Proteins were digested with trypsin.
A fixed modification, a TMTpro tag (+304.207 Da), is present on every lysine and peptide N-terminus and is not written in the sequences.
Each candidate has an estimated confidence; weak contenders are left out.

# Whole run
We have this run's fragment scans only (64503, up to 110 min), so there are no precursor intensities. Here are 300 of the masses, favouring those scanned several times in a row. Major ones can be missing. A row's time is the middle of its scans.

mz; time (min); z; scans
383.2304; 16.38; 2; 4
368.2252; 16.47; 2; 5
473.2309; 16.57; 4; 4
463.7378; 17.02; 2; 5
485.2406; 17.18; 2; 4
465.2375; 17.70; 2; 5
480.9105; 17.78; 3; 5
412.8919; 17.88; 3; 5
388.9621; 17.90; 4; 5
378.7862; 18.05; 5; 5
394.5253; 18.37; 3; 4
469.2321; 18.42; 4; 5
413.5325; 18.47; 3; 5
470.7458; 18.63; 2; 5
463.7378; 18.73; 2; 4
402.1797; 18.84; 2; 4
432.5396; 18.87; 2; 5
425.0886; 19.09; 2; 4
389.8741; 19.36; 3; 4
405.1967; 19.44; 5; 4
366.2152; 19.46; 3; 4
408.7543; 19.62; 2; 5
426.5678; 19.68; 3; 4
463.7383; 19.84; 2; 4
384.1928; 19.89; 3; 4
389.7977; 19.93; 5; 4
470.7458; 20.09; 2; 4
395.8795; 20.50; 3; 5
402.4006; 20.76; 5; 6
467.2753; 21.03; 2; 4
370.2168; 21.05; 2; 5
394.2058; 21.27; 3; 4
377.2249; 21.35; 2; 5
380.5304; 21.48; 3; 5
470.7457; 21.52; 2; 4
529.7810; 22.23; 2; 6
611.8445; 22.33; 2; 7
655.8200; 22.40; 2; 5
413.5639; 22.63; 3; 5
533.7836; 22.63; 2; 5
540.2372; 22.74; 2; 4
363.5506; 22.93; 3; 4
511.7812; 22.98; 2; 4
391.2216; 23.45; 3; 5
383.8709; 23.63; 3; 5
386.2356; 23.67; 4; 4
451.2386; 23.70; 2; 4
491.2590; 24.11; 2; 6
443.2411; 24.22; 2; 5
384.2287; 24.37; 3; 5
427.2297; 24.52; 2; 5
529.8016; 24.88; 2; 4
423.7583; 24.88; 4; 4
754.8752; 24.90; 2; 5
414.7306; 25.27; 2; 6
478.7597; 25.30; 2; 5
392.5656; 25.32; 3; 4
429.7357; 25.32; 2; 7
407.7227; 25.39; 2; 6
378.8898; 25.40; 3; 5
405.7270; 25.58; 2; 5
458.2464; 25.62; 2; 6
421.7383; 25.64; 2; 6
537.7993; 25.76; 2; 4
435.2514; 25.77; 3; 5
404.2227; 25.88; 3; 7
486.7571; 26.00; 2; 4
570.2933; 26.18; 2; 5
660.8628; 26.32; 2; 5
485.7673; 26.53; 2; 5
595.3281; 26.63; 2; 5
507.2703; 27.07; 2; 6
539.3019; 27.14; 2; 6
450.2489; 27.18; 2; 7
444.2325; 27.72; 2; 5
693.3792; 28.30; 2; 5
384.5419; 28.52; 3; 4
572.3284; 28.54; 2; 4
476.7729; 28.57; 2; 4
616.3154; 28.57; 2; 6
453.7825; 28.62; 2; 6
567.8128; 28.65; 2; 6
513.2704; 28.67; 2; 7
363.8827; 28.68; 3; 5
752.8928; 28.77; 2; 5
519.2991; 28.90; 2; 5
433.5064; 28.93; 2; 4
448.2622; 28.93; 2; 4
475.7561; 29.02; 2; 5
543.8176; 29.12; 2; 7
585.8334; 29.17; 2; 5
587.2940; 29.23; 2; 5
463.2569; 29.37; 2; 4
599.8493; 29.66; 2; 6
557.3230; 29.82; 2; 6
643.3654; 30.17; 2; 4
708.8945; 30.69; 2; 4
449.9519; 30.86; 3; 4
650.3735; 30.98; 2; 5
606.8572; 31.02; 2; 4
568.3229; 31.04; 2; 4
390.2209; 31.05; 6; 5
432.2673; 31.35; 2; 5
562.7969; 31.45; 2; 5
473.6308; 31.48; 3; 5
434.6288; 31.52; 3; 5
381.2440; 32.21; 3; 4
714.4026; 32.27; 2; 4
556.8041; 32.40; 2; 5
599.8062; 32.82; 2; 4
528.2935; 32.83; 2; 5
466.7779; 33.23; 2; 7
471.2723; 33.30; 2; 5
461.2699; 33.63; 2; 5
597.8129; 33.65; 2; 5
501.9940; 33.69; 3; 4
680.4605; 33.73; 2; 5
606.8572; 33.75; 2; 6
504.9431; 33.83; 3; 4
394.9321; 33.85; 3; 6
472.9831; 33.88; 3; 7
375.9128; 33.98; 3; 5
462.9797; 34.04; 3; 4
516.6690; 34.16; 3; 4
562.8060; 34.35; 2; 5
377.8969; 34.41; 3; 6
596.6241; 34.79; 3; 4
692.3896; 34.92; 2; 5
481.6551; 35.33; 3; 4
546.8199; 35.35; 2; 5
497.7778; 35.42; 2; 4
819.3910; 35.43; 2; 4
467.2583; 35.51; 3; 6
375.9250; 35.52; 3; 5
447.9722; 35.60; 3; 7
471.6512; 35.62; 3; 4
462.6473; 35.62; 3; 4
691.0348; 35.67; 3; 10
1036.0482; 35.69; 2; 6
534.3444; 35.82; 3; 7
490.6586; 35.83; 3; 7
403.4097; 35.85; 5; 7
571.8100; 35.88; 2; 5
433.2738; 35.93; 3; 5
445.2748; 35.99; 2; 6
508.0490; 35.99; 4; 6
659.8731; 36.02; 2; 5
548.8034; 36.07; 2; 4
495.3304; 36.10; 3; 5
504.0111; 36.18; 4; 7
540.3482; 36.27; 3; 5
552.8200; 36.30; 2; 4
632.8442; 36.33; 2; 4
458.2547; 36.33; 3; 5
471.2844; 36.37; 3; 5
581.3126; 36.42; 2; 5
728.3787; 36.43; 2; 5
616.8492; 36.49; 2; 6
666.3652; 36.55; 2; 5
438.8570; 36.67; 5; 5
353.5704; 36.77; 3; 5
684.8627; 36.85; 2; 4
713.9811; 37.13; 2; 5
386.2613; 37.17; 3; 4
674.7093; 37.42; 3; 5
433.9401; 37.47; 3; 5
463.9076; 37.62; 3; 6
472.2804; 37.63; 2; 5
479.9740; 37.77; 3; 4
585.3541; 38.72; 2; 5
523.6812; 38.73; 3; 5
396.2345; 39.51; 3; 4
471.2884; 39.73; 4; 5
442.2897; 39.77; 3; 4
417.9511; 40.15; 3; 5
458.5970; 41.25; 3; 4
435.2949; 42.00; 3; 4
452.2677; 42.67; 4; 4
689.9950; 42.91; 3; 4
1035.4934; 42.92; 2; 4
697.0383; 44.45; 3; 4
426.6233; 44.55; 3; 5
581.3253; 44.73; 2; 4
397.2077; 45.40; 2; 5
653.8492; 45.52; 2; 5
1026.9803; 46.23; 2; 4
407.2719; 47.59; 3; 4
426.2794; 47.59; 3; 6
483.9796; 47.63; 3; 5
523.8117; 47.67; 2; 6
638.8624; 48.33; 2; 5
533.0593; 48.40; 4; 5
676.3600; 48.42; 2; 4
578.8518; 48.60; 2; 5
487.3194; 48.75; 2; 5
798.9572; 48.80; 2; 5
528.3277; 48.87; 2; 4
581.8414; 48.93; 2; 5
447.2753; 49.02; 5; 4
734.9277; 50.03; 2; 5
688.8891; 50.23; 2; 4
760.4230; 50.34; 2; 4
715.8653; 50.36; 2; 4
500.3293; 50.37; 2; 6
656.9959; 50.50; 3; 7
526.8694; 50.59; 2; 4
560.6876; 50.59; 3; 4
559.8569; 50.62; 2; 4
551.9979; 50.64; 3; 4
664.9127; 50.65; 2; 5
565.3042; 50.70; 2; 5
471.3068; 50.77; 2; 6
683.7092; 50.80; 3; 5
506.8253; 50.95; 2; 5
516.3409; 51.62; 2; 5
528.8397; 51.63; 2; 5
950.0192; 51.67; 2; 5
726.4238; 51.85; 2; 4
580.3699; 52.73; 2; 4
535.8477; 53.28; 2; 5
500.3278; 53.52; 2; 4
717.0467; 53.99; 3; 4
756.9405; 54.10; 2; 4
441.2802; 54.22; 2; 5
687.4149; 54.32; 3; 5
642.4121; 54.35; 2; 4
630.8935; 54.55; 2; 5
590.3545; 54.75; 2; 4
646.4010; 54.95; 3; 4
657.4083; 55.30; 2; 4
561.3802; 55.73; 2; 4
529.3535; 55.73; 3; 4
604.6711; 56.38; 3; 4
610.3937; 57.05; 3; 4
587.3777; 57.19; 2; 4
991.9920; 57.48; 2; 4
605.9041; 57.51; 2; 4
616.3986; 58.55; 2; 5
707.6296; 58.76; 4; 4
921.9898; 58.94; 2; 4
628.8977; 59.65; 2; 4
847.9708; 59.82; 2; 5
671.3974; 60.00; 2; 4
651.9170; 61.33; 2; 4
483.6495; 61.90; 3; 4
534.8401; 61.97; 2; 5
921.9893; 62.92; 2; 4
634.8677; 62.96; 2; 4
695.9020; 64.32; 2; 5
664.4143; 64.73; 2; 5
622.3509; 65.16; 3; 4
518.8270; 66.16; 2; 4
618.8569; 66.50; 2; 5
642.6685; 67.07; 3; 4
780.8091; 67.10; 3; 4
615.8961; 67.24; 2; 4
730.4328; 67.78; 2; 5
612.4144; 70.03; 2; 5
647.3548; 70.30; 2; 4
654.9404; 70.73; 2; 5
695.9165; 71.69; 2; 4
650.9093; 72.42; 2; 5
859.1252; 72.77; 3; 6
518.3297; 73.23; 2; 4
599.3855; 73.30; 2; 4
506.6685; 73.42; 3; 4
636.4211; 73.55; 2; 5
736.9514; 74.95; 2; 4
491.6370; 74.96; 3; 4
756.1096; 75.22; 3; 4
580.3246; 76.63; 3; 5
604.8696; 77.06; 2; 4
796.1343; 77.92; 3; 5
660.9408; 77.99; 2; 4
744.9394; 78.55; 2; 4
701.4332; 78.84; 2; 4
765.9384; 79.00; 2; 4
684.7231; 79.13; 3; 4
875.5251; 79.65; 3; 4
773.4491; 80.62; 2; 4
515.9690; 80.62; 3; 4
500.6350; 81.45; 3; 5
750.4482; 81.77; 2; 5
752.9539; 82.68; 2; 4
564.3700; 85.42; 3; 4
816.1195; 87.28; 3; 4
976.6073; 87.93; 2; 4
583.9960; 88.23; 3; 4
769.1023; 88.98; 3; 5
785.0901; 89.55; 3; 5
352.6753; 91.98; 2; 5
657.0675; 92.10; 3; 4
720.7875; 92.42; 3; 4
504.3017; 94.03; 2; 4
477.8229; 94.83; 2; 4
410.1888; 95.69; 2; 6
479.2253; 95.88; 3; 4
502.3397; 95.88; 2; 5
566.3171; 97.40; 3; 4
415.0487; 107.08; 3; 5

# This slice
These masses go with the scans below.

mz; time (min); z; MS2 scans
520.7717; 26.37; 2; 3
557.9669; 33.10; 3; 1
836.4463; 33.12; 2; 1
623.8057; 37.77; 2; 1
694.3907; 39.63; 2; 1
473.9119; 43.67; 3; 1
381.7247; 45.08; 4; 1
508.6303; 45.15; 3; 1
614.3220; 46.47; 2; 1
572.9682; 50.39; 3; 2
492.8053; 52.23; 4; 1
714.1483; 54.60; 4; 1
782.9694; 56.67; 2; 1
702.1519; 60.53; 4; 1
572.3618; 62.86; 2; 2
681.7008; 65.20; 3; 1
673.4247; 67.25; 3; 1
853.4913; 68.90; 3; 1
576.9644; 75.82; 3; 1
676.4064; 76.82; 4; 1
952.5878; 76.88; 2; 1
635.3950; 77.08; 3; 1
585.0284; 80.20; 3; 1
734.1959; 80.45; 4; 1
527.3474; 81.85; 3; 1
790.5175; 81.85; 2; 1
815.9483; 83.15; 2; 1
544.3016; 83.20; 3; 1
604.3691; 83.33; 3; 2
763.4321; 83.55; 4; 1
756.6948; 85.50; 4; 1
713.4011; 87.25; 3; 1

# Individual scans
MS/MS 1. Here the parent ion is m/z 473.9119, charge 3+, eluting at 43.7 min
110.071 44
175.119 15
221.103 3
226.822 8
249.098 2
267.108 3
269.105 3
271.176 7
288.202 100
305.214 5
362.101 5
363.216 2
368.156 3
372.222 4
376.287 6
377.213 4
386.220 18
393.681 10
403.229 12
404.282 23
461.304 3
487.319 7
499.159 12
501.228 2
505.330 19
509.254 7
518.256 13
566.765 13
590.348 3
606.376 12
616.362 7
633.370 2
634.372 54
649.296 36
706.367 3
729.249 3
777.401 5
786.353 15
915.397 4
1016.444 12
Matches:
* VTEHMDDIR - firm, 99%
Annotated peaks:
- 110.071: Imm-H
- 175.119: y1
- 249.098: int. EH-H2O
- 267.108: int. EH
- 269.105: int. HM
- 271.176: y2-NH3
- 288.202: y2
- 305.214: cleaved tag
- 362.101: int. MDD
- 368.156: int. TEH
- 376.287: a1
- 377.213: b4-H2O^2+
- 386.220: b4^2+
- 393.681: y6^2+
- 403.229: y3
- 404.282: b1
- 487.319: b2-H2O
- 499.159: int. HMDD
- 501.228: y4-NH3
- 505.330: b2
- 509.254: b6^2+
- 518.256: y4
- 566.765: b7^2+
- 606.376: a3
- 616.362: b3-H2O
- 634.372: b3
- 649.296: y5
- 786.353: y6
- 915.397: y7
- 1016.444: y8

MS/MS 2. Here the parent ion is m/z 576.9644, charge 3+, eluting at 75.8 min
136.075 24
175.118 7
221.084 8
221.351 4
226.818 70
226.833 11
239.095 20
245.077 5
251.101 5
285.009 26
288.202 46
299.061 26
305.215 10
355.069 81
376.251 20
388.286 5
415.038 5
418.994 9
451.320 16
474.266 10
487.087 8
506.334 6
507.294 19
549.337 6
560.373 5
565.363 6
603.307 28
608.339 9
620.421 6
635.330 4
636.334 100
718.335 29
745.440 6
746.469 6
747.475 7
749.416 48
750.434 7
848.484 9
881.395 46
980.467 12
Matches:
* AMEIVYDEADLR - firm, 99%
Annotated peaks:
- 136.075: Imm-Y
- 175.118: y1
- 245.077: int. DE
- 288.202: y2
- 305.215: cleaved tag
- 376.251: b1
- 474.266: y4
- 507.294: b2
- 603.307: y5
- 608.339: a3
- 636.334: b3
- 718.335: y6
- 749.416: b4
- 848.484: b5
- 881.395: y7
- 980.467: y8

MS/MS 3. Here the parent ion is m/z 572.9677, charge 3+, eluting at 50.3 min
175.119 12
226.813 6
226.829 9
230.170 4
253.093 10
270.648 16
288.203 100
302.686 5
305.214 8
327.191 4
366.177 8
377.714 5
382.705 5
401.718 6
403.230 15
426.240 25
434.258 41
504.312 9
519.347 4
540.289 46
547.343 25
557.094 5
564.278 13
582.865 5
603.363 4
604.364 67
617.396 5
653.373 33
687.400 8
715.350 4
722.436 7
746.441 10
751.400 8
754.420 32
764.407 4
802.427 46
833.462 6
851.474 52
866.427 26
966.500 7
Matches:
* ELGM[Oxidation]DPTIHDIR - firm, 99%
Annotated peaks:
- 175.119: y1
- 253.093: int. HD
- 270.648: y4^2+
- 288.203: y2
- 305.214: cleaved tag
- 327.191: y5^2+
- 366.177: int. IHD
- 377.714: y6^2+
- 403.230: y3
- 426.240: y7^2+
- 434.258: b1
- 519.347: a2
- 540.289: y4
- 547.343: b2
- 564.278: int. PTIHD
- 604.364: b3
- 653.373: y5
- 687.400: b4-CH4SO
- 715.350: b10^2+
- 751.400: b4
- 754.420: y6
- 802.427: b5-CH4SO
- 833.462: y7-H2O
- 851.474: y7
- 866.427: b5
- 966.500: y8

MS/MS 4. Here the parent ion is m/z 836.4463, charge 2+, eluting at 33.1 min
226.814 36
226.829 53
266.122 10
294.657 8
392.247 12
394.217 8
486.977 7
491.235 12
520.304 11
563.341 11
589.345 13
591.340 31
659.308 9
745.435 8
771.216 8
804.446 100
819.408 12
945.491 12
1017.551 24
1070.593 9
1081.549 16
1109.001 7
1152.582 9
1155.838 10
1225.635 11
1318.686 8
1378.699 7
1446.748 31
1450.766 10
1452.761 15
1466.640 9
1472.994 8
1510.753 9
Matches:
* SQAPQEEM[Oxidation]K - firm, 99%
Annotated peaks:
- 392.247: b1
- 520.304: b2
- 563.341: a3
- 591.340: b3
- 804.446: precursor-CH4SO^2+
- 945.491: b6
- 1017.551: y6-CH4SO
- 1081.549: y6
- 1152.582: y7

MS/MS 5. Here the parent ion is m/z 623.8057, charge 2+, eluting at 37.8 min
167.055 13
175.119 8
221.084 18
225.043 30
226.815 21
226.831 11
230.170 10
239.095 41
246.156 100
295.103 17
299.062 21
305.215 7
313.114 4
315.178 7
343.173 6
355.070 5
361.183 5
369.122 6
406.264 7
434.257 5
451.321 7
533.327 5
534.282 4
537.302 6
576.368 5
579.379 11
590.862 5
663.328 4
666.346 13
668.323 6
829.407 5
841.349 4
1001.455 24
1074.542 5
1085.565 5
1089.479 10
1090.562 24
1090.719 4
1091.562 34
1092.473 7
Matches:
* TMEYGN[Deamidated]AR - firm, 99%
Annotated peaks:
- 175.119: y1
- 246.156: y2
- 305.215: cleaved tag
- 343.173: y3-H2O
- 361.183: y3
- 406.264: b1
- 537.302: b2
- 666.346: b3
- 829.407: b4
- 841.349: y7
- 1001.455: b6

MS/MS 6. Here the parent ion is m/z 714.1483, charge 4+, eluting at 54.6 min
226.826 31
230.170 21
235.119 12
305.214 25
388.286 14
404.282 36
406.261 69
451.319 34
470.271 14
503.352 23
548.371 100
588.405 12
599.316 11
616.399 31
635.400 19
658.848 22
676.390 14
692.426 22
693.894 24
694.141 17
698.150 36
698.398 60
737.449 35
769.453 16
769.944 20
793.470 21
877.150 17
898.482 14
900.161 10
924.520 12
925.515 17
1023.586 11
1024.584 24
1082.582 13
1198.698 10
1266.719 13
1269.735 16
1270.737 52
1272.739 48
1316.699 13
Matches:
* TPIM[Oxidation]VNEKPHTW[Dioxidation]TNPK - speculative, 35%
* none of these - fair, 65%
Annotated peaks:
- 305.214: cleaved tag
- 406.261: b1
- 451.319: y1
- 548.371: y2
- 588.405: a3
- 616.399: b3
- 658.848: y8^2+
- 676.390: int. NEK
- 698.150: precursor-CH4SO^4+
- 698.398: precursor-CH4SO^4+ 13C
- 769.453: b8^2+
- 1082.582: y6
- 1316.699: y8

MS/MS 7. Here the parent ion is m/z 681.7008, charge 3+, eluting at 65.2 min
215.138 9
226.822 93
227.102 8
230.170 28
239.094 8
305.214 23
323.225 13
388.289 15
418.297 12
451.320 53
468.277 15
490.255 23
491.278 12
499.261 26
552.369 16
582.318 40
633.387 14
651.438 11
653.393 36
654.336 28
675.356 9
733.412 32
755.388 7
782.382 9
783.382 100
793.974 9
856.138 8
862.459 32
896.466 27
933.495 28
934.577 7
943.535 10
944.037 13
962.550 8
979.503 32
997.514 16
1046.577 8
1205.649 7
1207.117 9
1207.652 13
Matches:
* EGYEITLAED[Dehydrated]GQK - good, 85%
* none of these - speculative, 15%
Annotated peaks:
- 215.138: int. IT
- 305.214: cleaved tag
- 451.320: y1
- 491.278: b2
- 654.336: b3
- 733.412: y4
- 755.388: a4
- 783.382: b4
- 862.459: y5
- 896.466: b5
- 933.495: y6
- 979.503: b6-H2O
- 997.514: b6
- 1046.577: y7

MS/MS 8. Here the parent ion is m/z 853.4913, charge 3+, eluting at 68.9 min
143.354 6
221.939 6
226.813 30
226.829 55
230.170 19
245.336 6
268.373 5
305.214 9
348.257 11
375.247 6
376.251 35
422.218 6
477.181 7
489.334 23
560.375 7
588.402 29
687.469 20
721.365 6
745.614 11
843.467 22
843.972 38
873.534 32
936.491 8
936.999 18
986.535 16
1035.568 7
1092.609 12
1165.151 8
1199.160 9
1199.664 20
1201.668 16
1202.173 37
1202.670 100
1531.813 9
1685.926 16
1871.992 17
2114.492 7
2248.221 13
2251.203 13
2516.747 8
Matches:
* ALVVGEPTFGKGTVQQYR - good, 90%
Annotated peaks:
- 305.214: cleaved tag
- 348.257: a1
- 376.251: b1
- 489.334: b2
- 588.402: b3
- 687.469: b4
- 843.467: y12^2+
- 843.972: y12^2+ 13C
- 873.534: b6
- 936.491: y14^2+
- 936.999: y14^2+ 13C
- 1035.568: y16^2+
- 1685.926: y12
- 1871.992: y14

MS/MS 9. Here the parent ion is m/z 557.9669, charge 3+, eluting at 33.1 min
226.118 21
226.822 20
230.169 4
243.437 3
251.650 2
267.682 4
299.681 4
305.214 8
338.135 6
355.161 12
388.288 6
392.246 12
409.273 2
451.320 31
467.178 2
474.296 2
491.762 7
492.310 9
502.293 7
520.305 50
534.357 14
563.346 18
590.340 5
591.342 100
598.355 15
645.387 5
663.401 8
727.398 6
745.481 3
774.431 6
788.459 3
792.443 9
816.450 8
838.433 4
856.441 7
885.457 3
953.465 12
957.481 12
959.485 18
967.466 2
The same neutral mass as scan 4, in a different charge state and at about the same time. Shared peaks include scan 4's b1, b2 and b3.
Matches:
* SQAPQEEM[Oxidation]K - firm, 99%
Annotated peaks:
- 226.118: int. PQ
- 267.682: y2-CH4SO^2+
- 299.681: y2^2+
- 305.214: cleaved tag
- 355.161: int. PQE
- 392.246: b1
- 451.320: y1
- 492.310: a2
- 502.293: b2-H2O
- 520.305: b2
- 534.357: y2-CH4SO
- 563.346: a3
- 591.342: b3
- 598.355: y2
- 663.401: y3-CH4SO
- 727.398: y3
- 788.459: a5
- 792.443: y4-CH4SO
- 816.450: b5
- 838.433: y4-H2O
- 856.441: y4
- 967.466: y5-NH3

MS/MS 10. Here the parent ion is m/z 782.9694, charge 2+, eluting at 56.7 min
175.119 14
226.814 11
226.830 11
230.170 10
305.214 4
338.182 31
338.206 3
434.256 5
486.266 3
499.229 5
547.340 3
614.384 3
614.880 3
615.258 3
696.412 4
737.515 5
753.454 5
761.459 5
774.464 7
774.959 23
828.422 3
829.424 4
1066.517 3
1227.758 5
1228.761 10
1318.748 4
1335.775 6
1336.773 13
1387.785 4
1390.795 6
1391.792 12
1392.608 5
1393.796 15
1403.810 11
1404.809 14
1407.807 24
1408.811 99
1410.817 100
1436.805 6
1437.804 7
Matches:
* KIFTEYR - good, 90%
Annotated peaks:
- 175.119: y1
- 305.214: cleaved tag
- 338.182: y2
- 614.384: b5^2+
- 614.880: b5^2+ 13C
- 737.515: b1
- 828.422: y6
- 829.424: y6 13C
- 1227.758: b5

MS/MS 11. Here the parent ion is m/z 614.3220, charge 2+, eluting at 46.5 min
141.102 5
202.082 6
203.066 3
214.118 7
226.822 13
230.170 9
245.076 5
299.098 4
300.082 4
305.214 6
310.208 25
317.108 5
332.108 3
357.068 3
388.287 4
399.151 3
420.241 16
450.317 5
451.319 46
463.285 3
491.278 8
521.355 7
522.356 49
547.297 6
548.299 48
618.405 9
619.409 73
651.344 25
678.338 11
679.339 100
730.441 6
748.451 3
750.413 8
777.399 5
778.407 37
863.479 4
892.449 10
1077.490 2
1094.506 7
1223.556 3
Matches: unidentified

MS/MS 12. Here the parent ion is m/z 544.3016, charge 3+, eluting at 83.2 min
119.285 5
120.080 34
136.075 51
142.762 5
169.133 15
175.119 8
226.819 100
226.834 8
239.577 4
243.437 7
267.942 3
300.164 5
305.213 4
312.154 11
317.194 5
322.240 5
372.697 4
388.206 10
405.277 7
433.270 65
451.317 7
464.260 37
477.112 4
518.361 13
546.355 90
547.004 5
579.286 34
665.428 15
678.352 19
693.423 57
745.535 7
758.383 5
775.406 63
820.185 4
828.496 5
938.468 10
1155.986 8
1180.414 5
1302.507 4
Matches:
* QLFYPVDFAAR - firm, 99%
Annotated peaks:
- 120.080: Imm-F
- 136.075: Imm-Y
- 175.119: y1
- 300.164: y3-NH3
- 305.213: cleaved tag
- 312.154: int. PVD
- 317.194: y3
- 388.206: y7^2+
- 405.277: a1
- 433.270: b1
- 464.260: y4
- 518.361: a2
- 546.355: b2
- 579.286: y5
- 665.428: a3
- 678.352: y6
- 693.423: b3
- 758.383: y7-NH3
- 775.406: y7
- 938.468: y8

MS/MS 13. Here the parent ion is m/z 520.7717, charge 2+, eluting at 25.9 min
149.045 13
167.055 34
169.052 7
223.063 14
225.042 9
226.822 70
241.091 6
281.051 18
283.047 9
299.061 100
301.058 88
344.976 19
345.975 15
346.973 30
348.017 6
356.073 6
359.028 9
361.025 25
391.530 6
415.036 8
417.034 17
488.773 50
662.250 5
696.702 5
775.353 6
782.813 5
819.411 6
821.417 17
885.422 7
Matches: no confident match

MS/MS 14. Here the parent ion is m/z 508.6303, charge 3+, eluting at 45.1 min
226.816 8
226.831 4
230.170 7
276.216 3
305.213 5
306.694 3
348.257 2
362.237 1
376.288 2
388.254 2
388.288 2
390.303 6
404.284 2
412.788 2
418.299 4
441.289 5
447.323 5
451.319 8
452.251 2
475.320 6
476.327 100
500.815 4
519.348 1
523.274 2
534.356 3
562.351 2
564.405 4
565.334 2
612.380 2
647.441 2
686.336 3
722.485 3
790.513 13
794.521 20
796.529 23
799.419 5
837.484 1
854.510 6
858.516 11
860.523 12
Matches:
* VAHILYHNPR - good, 90%
Annotated peaks:
- 305.213: cleaved tag
- 306.694: b3^2+
- 376.288: a1
- 404.284: b1
- 447.323: a2
- 475.320: b2
- 523.274: y4
- 612.380: b3
- 686.336: y5
- 799.419: y6

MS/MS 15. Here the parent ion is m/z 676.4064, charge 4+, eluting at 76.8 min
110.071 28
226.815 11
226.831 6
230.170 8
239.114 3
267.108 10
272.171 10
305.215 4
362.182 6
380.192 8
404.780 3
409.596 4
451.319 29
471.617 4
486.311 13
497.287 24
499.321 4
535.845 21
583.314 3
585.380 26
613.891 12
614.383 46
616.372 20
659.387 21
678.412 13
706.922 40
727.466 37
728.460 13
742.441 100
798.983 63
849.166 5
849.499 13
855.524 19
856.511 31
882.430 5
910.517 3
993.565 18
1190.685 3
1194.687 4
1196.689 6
Matches:
* KAYVVGEGALIHELYK - firm, 99%
Annotated peaks:
- 110.071: Imm-H
- 239.114: int. HE-CO
- 267.108: int. HE
- 305.215: cleaved tag
- 362.182: int. IHE-H2O
- 380.192: int. IHE
- 404.780: b2^2+
- 451.319: y1
- 486.311: b3^2+
- 497.287: y5^2+
- 535.845: b4^2+
- 585.380: b5^2+
- 613.891: b6^2+
- 614.383: y2
- 616.372: b12^3+
- 659.387: b13^3+
- 678.412: b7^2+
- 706.922: b8^2+
- 727.466: y3
- 742.441: b9^2+
- 798.983: b10^2+
- 855.524: b11^2+
- 856.511: y4
- 993.565: y5

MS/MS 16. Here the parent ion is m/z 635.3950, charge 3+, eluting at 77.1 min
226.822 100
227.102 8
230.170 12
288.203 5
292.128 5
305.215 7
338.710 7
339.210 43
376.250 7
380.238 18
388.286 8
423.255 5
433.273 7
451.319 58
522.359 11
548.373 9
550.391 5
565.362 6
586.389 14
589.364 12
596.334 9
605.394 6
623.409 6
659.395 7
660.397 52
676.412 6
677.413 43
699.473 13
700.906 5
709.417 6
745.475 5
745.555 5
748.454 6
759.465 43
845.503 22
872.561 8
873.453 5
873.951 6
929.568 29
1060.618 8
Matches:
* APLLLQPETSVK - good, 90%
Annotated peaks:
- 305.215: cleaved tag
- 376.250: b1
- 451.319: y1
- 550.391: y2
- 586.389: b3
- 699.473: b4
Probably co-isolated: NGLAVLGMPAPEK/3 at m/z 635.71, with b3 589.364, b4 660.397, y3 677.413, y4 748.454, b5 759.465, y5 845.503, b8 1060.618

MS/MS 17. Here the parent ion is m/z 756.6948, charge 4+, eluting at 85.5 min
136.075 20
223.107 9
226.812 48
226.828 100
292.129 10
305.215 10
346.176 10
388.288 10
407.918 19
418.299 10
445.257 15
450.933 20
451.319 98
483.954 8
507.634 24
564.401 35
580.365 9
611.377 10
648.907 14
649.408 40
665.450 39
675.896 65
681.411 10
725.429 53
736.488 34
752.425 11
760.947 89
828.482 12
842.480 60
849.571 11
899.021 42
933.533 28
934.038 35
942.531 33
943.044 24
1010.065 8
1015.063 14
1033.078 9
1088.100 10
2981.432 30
Matches:
* LEQNKEVAYLSYQLATIK - firm, 99%
Annotated peaks:
- 136.075: Imm-Y
- 292.129: int. YQ
- 305.215: cleaved tag
- 418.299: b1
- 451.319: y1
- 564.401: y2
- 611.377: b5^2+
- 665.450: y3
- 675.896: b6^2+
- 725.429: b7^2+
- 736.488: y4
- 760.947: b8^2+
- 828.482: y12-H2O^2+
- 842.480: b9^2+
- 849.571: y5
- 899.021: b10^2+
- 933.533: b11-H2O^2+
- 934.038: b11-H2O^2+ 13C
- 942.531: b11^2+
- 1015.063: b12-H2O^2+
- 1088.100: b13^2+

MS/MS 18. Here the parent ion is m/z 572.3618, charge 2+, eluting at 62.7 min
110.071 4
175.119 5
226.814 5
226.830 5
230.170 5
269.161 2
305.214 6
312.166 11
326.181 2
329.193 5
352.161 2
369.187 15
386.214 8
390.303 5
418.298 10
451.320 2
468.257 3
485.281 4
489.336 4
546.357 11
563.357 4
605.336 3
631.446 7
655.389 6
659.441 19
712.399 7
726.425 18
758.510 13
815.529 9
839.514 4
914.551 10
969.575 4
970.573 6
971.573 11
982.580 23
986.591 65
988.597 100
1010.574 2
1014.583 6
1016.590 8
Matches:
* LAGLVGPGR - firm, 99%
Annotated peaks:
- 175.119: y1
- 305.214: cleaved tag
- 312.166: y3-NH3
- 329.193: y3
- 369.187: y4-NH3
- 386.214: y4
- 390.303: a1
- 418.298: b1
- 468.257: y5-NH3
- 485.281: y5
- 489.336: b2
- 546.357: b3
- 563.357: precursor-H2O^2+
- 631.446: a4
- 655.389: y7
- 659.441: b4
- 726.425: y8
- 758.510: b5
- 815.529: b6

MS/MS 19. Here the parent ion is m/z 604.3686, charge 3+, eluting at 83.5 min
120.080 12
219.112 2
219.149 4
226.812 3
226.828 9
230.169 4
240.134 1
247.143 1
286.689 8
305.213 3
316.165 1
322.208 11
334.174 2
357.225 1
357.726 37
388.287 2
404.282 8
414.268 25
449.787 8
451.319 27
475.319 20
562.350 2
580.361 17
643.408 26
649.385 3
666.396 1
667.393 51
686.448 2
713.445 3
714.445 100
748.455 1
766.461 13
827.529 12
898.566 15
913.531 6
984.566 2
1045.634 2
Matches:
* VAPAALAFVSEK - firm, 99%
Annotated peaks:
- 120.080: Imm-F
- 219.112: int. AF
- 219.149: int. FV-CO
- 240.134: int. APA
- 247.143: int. FV
- 305.213: cleaved tag
- 316.165: int. FVS-H2O
- 334.174: int. FVS
- 404.282: b1
- 451.319: y1
- 475.319: b2
- 562.350: y2-H2O
- 580.361: y2
- 643.408: b4
- 649.385: y3-H2O
- 667.393: y3
- 686.448: a5
- 714.445: b5
- 748.455: y4-H2O
- 766.461: y4
- 827.529: b6
- 898.566: b7
- 913.531: y5
- 984.566: y6
- 1045.634: b8

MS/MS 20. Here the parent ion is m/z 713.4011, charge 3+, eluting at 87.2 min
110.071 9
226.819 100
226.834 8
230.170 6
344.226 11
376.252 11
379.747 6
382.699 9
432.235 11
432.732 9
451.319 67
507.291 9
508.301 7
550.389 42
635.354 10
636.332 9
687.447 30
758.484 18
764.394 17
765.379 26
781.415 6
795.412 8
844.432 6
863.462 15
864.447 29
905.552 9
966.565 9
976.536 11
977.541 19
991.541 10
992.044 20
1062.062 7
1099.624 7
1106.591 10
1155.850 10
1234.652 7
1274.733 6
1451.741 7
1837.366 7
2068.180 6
Matches:
* AMQEVLQ[Deamidated]QFAHVK - tentative, 45%
* AMQEVLQQ[Deamidated]FAHVK - tentative, 45%
Annotated peaks (first sequence):
- 110.071: Imm-H
- 344.226: y3^2+
- 376.252: b1
- 379.747: y4^2+
- 451.319: y1
- 507.291: b2
- 550.389: y2
- 635.354: b3
- 687.447: y3
- 758.484: y4
- 764.394: b4
- 844.432: b12^2+
- 863.462: b5
- 905.552: y5
- 976.536: b6
- 1451.741: b10

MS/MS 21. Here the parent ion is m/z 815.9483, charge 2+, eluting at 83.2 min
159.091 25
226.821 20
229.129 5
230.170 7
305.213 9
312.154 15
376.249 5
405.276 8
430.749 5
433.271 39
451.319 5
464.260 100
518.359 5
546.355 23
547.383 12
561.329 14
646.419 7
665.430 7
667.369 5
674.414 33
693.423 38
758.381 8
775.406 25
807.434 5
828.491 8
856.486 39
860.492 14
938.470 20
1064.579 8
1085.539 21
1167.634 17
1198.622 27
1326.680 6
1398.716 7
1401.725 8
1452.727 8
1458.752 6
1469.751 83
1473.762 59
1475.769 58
Same neutral mass as scan 12, in a different charge state and at about the same time. The peaks in common include that scan's b1, b2, b3, y4, y7 and y8.
Matches:
* QLFYPVDFAAR - firm, 99%
Annotated peaks:
- 229.129: y2-NH3
- 305.213: cleaved tag
- 312.154: int. PVD
- 405.276: a1
- 433.271: b1
- 464.260: y4
- 518.359: a2
- 546.355: b2
- 665.430: a3
- 693.423: b3
- 758.381: y7-NH3
- 775.406: y7
- 807.434: precursor-NH3^2+
- 828.491: a4
- 856.486: b4
- 938.470: y8
- 1085.539: y9
- 1167.634: b7
- 1198.622: y10

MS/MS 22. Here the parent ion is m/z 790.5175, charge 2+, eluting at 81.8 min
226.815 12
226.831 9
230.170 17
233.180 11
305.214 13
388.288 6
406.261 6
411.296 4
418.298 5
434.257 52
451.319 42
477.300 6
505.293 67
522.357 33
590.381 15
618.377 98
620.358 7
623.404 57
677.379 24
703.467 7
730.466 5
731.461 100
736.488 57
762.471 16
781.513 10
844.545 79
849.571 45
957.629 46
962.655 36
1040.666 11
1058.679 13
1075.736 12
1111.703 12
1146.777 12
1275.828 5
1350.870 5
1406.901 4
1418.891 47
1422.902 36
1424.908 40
Matches:
* EAIIILTAK - firm, 99%
Annotated peaks:
- 305.214: cleaved tag
- 406.261: a1
- 411.296: int. AIII
- 434.257: b1
- 451.319: y1
- 477.300: a2
- 505.293: b2
- 522.357: y2
- 590.381: a3
- 618.377: b3
- 623.404: y3
- 703.467: a4
- 731.461: b4
- 736.488: y4
- 781.513: precursor-H2O^2+
- 844.545: b5
- 849.571: y5
- 957.629: b6
- 962.655: y6
- 1040.666: b7-H2O
- 1058.679: b7
- 1075.736: y7
- 1111.703: b8-H2O
- 1146.777: y8

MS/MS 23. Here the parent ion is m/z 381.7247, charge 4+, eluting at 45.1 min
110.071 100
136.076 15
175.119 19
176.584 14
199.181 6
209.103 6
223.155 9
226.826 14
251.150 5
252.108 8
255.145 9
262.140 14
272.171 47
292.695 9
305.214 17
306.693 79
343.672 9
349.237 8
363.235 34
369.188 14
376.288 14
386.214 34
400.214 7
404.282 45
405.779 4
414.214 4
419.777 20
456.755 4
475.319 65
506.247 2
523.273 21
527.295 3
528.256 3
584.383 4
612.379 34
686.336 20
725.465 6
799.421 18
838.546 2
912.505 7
The same neutral mass as scan 14, in a different charge state and at about the same time. Recurring here: that scan's b1, b2, b3, b3^2+, y4, y5 and y6.
Matches:
* VAHILYHNPR - firm, 99%
Annotated peaks:
- 110.071: Imm-H
- 136.076: Imm-Y
- 175.119: y1
- 209.103: int. AH
- 223.155: int. HI-CO
- 251.150: int. HI
- 252.108: int. HN
- 255.145: y2-NH3
- 262.140: y4^2+
- 272.171: y2
- 305.214: cleaved tag
- 306.693: b3^2+
- 343.672: y5^2+
- 363.235: b4^2+
- 369.188: y3-NH3
- 376.288: a1
- 386.214: y3
- 400.214: y6^2+
- 404.282: b1
- 414.214: int. LYH
- 419.777: b5^2+
- 456.755: y7^2+
- 475.319: b2
- 506.247: y4-NH3
- 523.273: y4
- 527.295: int. HILY
- 528.256: int. LYHN
- 584.383: a3
- 612.379: b3
- 686.336: y5
- 725.465: b4
- 799.421: y6
- 838.546: b5
- 912.505: y7

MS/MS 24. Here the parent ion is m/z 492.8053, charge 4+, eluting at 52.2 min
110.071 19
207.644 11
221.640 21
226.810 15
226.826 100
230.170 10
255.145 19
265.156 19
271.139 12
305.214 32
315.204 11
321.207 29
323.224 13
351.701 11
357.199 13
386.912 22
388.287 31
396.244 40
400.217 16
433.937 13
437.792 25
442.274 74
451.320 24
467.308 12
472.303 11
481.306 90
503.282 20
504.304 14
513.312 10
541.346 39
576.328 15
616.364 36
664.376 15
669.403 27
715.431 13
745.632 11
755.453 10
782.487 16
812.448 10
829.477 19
Matches:
* HSKPQLQVGLPR - firm, 99%
Annotated peaks:
- 110.071: Imm-H
- 221.640: b1^2+
- 255.145: y2-NH3
- 265.156: b2^2+
- 305.214: cleaved tag
- 321.207: b3^3+
- 396.244: b5^3+
- 433.937: b6^3+
- 442.274: b1
- 472.303: b3-H2O^2+
- 481.306: b3^2+
- 504.304: y9^2+
- 541.346: y5
- 669.403: y6
- 755.453: b8-NH3^2+
- 782.487: y7

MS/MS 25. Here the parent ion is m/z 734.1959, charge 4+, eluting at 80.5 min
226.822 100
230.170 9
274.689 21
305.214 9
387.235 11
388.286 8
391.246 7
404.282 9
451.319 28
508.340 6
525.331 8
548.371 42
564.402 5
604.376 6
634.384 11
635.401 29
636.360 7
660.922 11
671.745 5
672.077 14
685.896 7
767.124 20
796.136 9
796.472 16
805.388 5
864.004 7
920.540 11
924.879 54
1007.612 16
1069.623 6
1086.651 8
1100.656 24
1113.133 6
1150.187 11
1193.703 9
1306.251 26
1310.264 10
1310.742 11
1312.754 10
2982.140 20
Matches:
* VLKEELPRPTELWVSPK - firm, 99%
Annotated peaks:
- 274.689: y2^2+
- 305.214: cleaved tag
- 404.282: b1
- 451.319: y1
- 525.331: b8^3+
- 548.371: y2
- 604.376: b5^2+
- 634.384: b11^3+
- 635.401: y3
- 660.922: b6^2+
- 672.077: b12^3+
- 767.124: b14^3+
- 796.136: b15^3+
- 796.472: b15^3+ 13C
- 864.004: y12^2+
- 920.540: y5
- 1007.612: b12^2+
- 1100.656: b13^2+
- 1150.187: b14^2+
- 1193.703: b15^2+

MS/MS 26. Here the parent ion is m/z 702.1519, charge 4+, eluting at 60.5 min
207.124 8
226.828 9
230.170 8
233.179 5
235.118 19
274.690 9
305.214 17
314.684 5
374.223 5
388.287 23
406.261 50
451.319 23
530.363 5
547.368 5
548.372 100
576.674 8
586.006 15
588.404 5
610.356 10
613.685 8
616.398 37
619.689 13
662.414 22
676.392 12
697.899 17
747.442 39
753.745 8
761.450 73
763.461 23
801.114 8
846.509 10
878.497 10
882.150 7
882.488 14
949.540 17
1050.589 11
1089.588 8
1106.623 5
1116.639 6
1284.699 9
Matches:
* TPIMVNEKPHTWTNPK - firm, 99%
Annotated peaks:
- 207.124: int. PH-CO
- 235.118: int. PH
- 274.690: y2^2+
- 305.214: cleaved tag
- 406.261: b1
- 451.319: y1
- 530.363: y2-H2O
- 548.372: y2
- 586.006: b10^3+
- 588.404: a3
- 616.398: b3
- 619.689: b11^3+
- 662.414: y3
- 676.392: int. NEK
- 697.899: precursor-NH3^4+
- 747.442: b4
- 761.450: b8^2+
- 763.461: y4
- 846.509: b5
- 878.497: b10^2+
- 949.540: y5
- 1050.589: y6
- 1089.588: b7
- 1284.699: y8

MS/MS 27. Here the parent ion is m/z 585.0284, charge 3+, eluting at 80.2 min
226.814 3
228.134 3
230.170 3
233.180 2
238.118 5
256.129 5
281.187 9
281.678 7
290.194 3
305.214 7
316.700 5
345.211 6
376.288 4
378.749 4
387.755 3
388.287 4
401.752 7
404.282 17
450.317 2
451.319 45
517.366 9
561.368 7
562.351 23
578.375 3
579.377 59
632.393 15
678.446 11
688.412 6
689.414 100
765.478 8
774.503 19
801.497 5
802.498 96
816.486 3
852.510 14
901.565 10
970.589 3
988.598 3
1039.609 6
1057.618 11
Matches:
* VLDGIVSSVQK - firm, 99%
Annotated peaks:
- 228.134: int. VQ
- 281.678: y2-NH3^2+
- 290.194: y2^2+
- 305.214: cleaved tag
- 376.288: a1
- 404.282: b1
- 451.319: y1
- 517.366: b2
- 561.368: y2-H2O
- 562.351: y2-NH3
- 579.377: y2
- 632.393: b3
- 678.446: y3
- 689.414: b4
- 765.478: y4
- 774.503: a5
- 802.498: b5
- 852.510: y5
- 901.565: b6
- 970.589: b7-H2O
- 988.598: b7
- 1057.618: b8-H2O

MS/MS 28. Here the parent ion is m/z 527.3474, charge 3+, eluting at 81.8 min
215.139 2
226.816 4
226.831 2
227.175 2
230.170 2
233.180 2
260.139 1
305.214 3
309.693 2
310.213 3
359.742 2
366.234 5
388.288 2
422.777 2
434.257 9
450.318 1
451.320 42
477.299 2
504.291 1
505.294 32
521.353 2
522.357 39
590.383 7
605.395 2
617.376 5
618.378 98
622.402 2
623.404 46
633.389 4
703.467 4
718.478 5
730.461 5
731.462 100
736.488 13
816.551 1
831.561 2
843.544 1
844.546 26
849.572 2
The same neutral mass as scan 22, in a different charge state and at about the same time. Shared peaks include scan 22's b3, b4, b5, y1, y2, y3, y4 and y5.
Matches:
* EAIIILTAK - firm, 99%
Annotated peaks:
- 215.139: int. LT
- 227.175: int. II
- 305.214: cleaved tag
- 359.742: y4-H2O^2+
- 434.257: b1
- 451.320: y1
- 477.299: a2
- 505.294: b2
- 522.357: y2
- 590.383: a3
- 605.395: y3-H2O
- 618.378: b3
- 623.404: y3
- 703.467: a4
- 718.478: y4-H2O
- 731.462: b4
- 736.488: y4
- 816.551: a5
- 831.561: y5-H2O
- 844.546: b5
- 849.572: y5

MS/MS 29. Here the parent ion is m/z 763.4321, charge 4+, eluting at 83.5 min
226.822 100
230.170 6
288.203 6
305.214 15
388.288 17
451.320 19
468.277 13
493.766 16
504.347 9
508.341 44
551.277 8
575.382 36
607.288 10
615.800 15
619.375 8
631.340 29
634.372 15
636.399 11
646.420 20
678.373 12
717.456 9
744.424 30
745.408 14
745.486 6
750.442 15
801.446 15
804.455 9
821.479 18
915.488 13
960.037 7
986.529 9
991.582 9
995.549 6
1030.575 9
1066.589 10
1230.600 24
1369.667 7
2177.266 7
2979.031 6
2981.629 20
Matches:
* YYLGNADEIAAKAAAVANQGK - firm, 99%
Annotated peaks:
- 305.214: cleaved tag
- 451.320: y1
- 468.277: b1
- 504.347: int. AK
- 508.341: y2
- 575.382: int. AAK
- 619.375: y3-NH3
- 631.340: b2
- 636.399: y3
- 646.420: int. AAKA
- 744.424: b3
- 750.442: y4
- 801.446: b4
- 804.455: y5-NH3
- 821.479: y5
- 915.488: b5
- 986.529: b6
- 991.582: y7
- 1030.575: b14^2+
- 1230.600: b8

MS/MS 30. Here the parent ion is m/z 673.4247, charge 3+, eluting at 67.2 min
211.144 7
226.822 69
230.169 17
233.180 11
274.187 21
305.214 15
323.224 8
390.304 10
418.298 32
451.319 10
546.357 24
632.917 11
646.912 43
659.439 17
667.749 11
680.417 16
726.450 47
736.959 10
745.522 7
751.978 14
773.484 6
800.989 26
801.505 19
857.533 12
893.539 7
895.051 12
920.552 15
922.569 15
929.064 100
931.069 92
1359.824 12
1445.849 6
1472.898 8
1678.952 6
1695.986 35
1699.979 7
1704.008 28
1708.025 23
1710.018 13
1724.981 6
Matches:
* LQINSKPIVIER - firm, 99%
Annotated peaks:
- 305.214: cleaved tag
- 390.304: a1
- 418.298: b1
- 546.357: b2
- 646.912: b6^2+
- 659.439: b3
- 667.749: precursor-NH3^3+
- 680.417: y9^2+
- 726.450: y6
- 736.959: y10^2+
- 751.978: b8^2+
- 773.484: b4
- 800.989: y11^2+
- 922.569: b11^2+
- 1359.824: y9
- 1472.898: y10

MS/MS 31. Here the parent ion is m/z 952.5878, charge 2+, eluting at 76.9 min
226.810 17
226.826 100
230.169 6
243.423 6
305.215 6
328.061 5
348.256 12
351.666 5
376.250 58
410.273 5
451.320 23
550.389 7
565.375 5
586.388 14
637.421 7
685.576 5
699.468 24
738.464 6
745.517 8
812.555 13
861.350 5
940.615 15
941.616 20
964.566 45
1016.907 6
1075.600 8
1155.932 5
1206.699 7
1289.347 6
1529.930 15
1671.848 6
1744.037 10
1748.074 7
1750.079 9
Same neutral mass as scan 16, at another charge and at about the same time. Recurring here: that scan's b1, b3, b4, y1 and y2.
Matches:
* APLLLQPETSVK - firm, 99%
Annotated peaks:
- 305.215: cleaved tag
- 348.256: a1
- 376.250: b1
- 451.320: y1
- 550.389: y2
- 586.388: b3
- 637.421: y3
- 699.468: b4
- 738.464: y4
- 812.555: b5
- 940.615: b6
- 964.566: y6
- 1075.600: y7-NH3

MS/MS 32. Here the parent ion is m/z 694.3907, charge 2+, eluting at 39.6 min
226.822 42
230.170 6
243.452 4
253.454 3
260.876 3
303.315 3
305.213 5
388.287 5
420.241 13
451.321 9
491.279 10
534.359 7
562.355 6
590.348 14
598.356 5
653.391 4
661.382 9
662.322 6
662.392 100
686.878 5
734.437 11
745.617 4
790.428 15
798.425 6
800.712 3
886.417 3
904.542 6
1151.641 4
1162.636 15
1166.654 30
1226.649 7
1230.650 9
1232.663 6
Matches:
* DAVAEM[Oxidation]K - firm, 99%
Annotated peaks:
- 305.213: cleaved tag
- 420.241: b1
- 451.321: y1
- 491.279: b2
- 534.359: y2-CH4SO
- 562.355: a3
- 590.348: b3
- 598.356: y2
- 661.382: b4
- 662.392: precursor-CH4SO^2+
- 734.437: y4-CH4SO
- 790.428: b5
- 904.542: y6-CH4SO

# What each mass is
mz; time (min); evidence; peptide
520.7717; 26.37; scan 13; not assigned
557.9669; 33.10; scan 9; SQAPQEEM[Oxidation]K
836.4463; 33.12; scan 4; SQAPQEEM[Oxidation]K
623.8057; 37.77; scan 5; TMEYGN[Deamidated]AR
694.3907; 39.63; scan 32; DAVAEM[Oxidation]K
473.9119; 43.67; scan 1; VTEHMDDIR
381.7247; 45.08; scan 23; VAHILYHNPR
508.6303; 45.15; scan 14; VAHILYHNPR
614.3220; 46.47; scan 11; not assigned
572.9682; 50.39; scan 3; ELGM[Oxidation]DPTIHDIR
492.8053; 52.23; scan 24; HSKPQLQVGLPR
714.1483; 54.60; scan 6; TPIM[Oxidation]VNEKPHTW[Dioxidation]TNPK (only a guess)
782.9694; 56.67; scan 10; KIFTEYR
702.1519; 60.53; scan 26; TPIMVNEKPHTWTNPK
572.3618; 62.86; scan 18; LAGLVGPGR
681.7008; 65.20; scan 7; EGYEITLAED[Dehydrated]GQK
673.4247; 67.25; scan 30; LQINSKPIVIER
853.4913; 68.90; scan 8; ALVVGEPTFGKGTVQQYR
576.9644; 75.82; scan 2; AMEIVYDEADLR
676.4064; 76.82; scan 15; KAYVVGEGALIHELYK
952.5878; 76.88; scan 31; APLLLQPETSVK
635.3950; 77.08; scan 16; APLLLQPETSVK
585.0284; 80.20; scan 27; VLDGIVSSVQK
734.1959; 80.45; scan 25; VLKEELPRPTELWVSPK
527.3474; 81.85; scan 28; EAIIILTAK
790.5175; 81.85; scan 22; EAIIILTAK
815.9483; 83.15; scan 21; QLFYPVDFAAR
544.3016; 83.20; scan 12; QLFYPVDFAAR
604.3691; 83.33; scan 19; VAPAALAFVSEK
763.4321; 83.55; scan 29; YYLGNADEIAAKAAAVANQGK
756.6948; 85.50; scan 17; LEQNKEVAYLSYQLATIK
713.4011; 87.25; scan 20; AMQEVLQ[Deamidated]QFAHVK (site uncertain)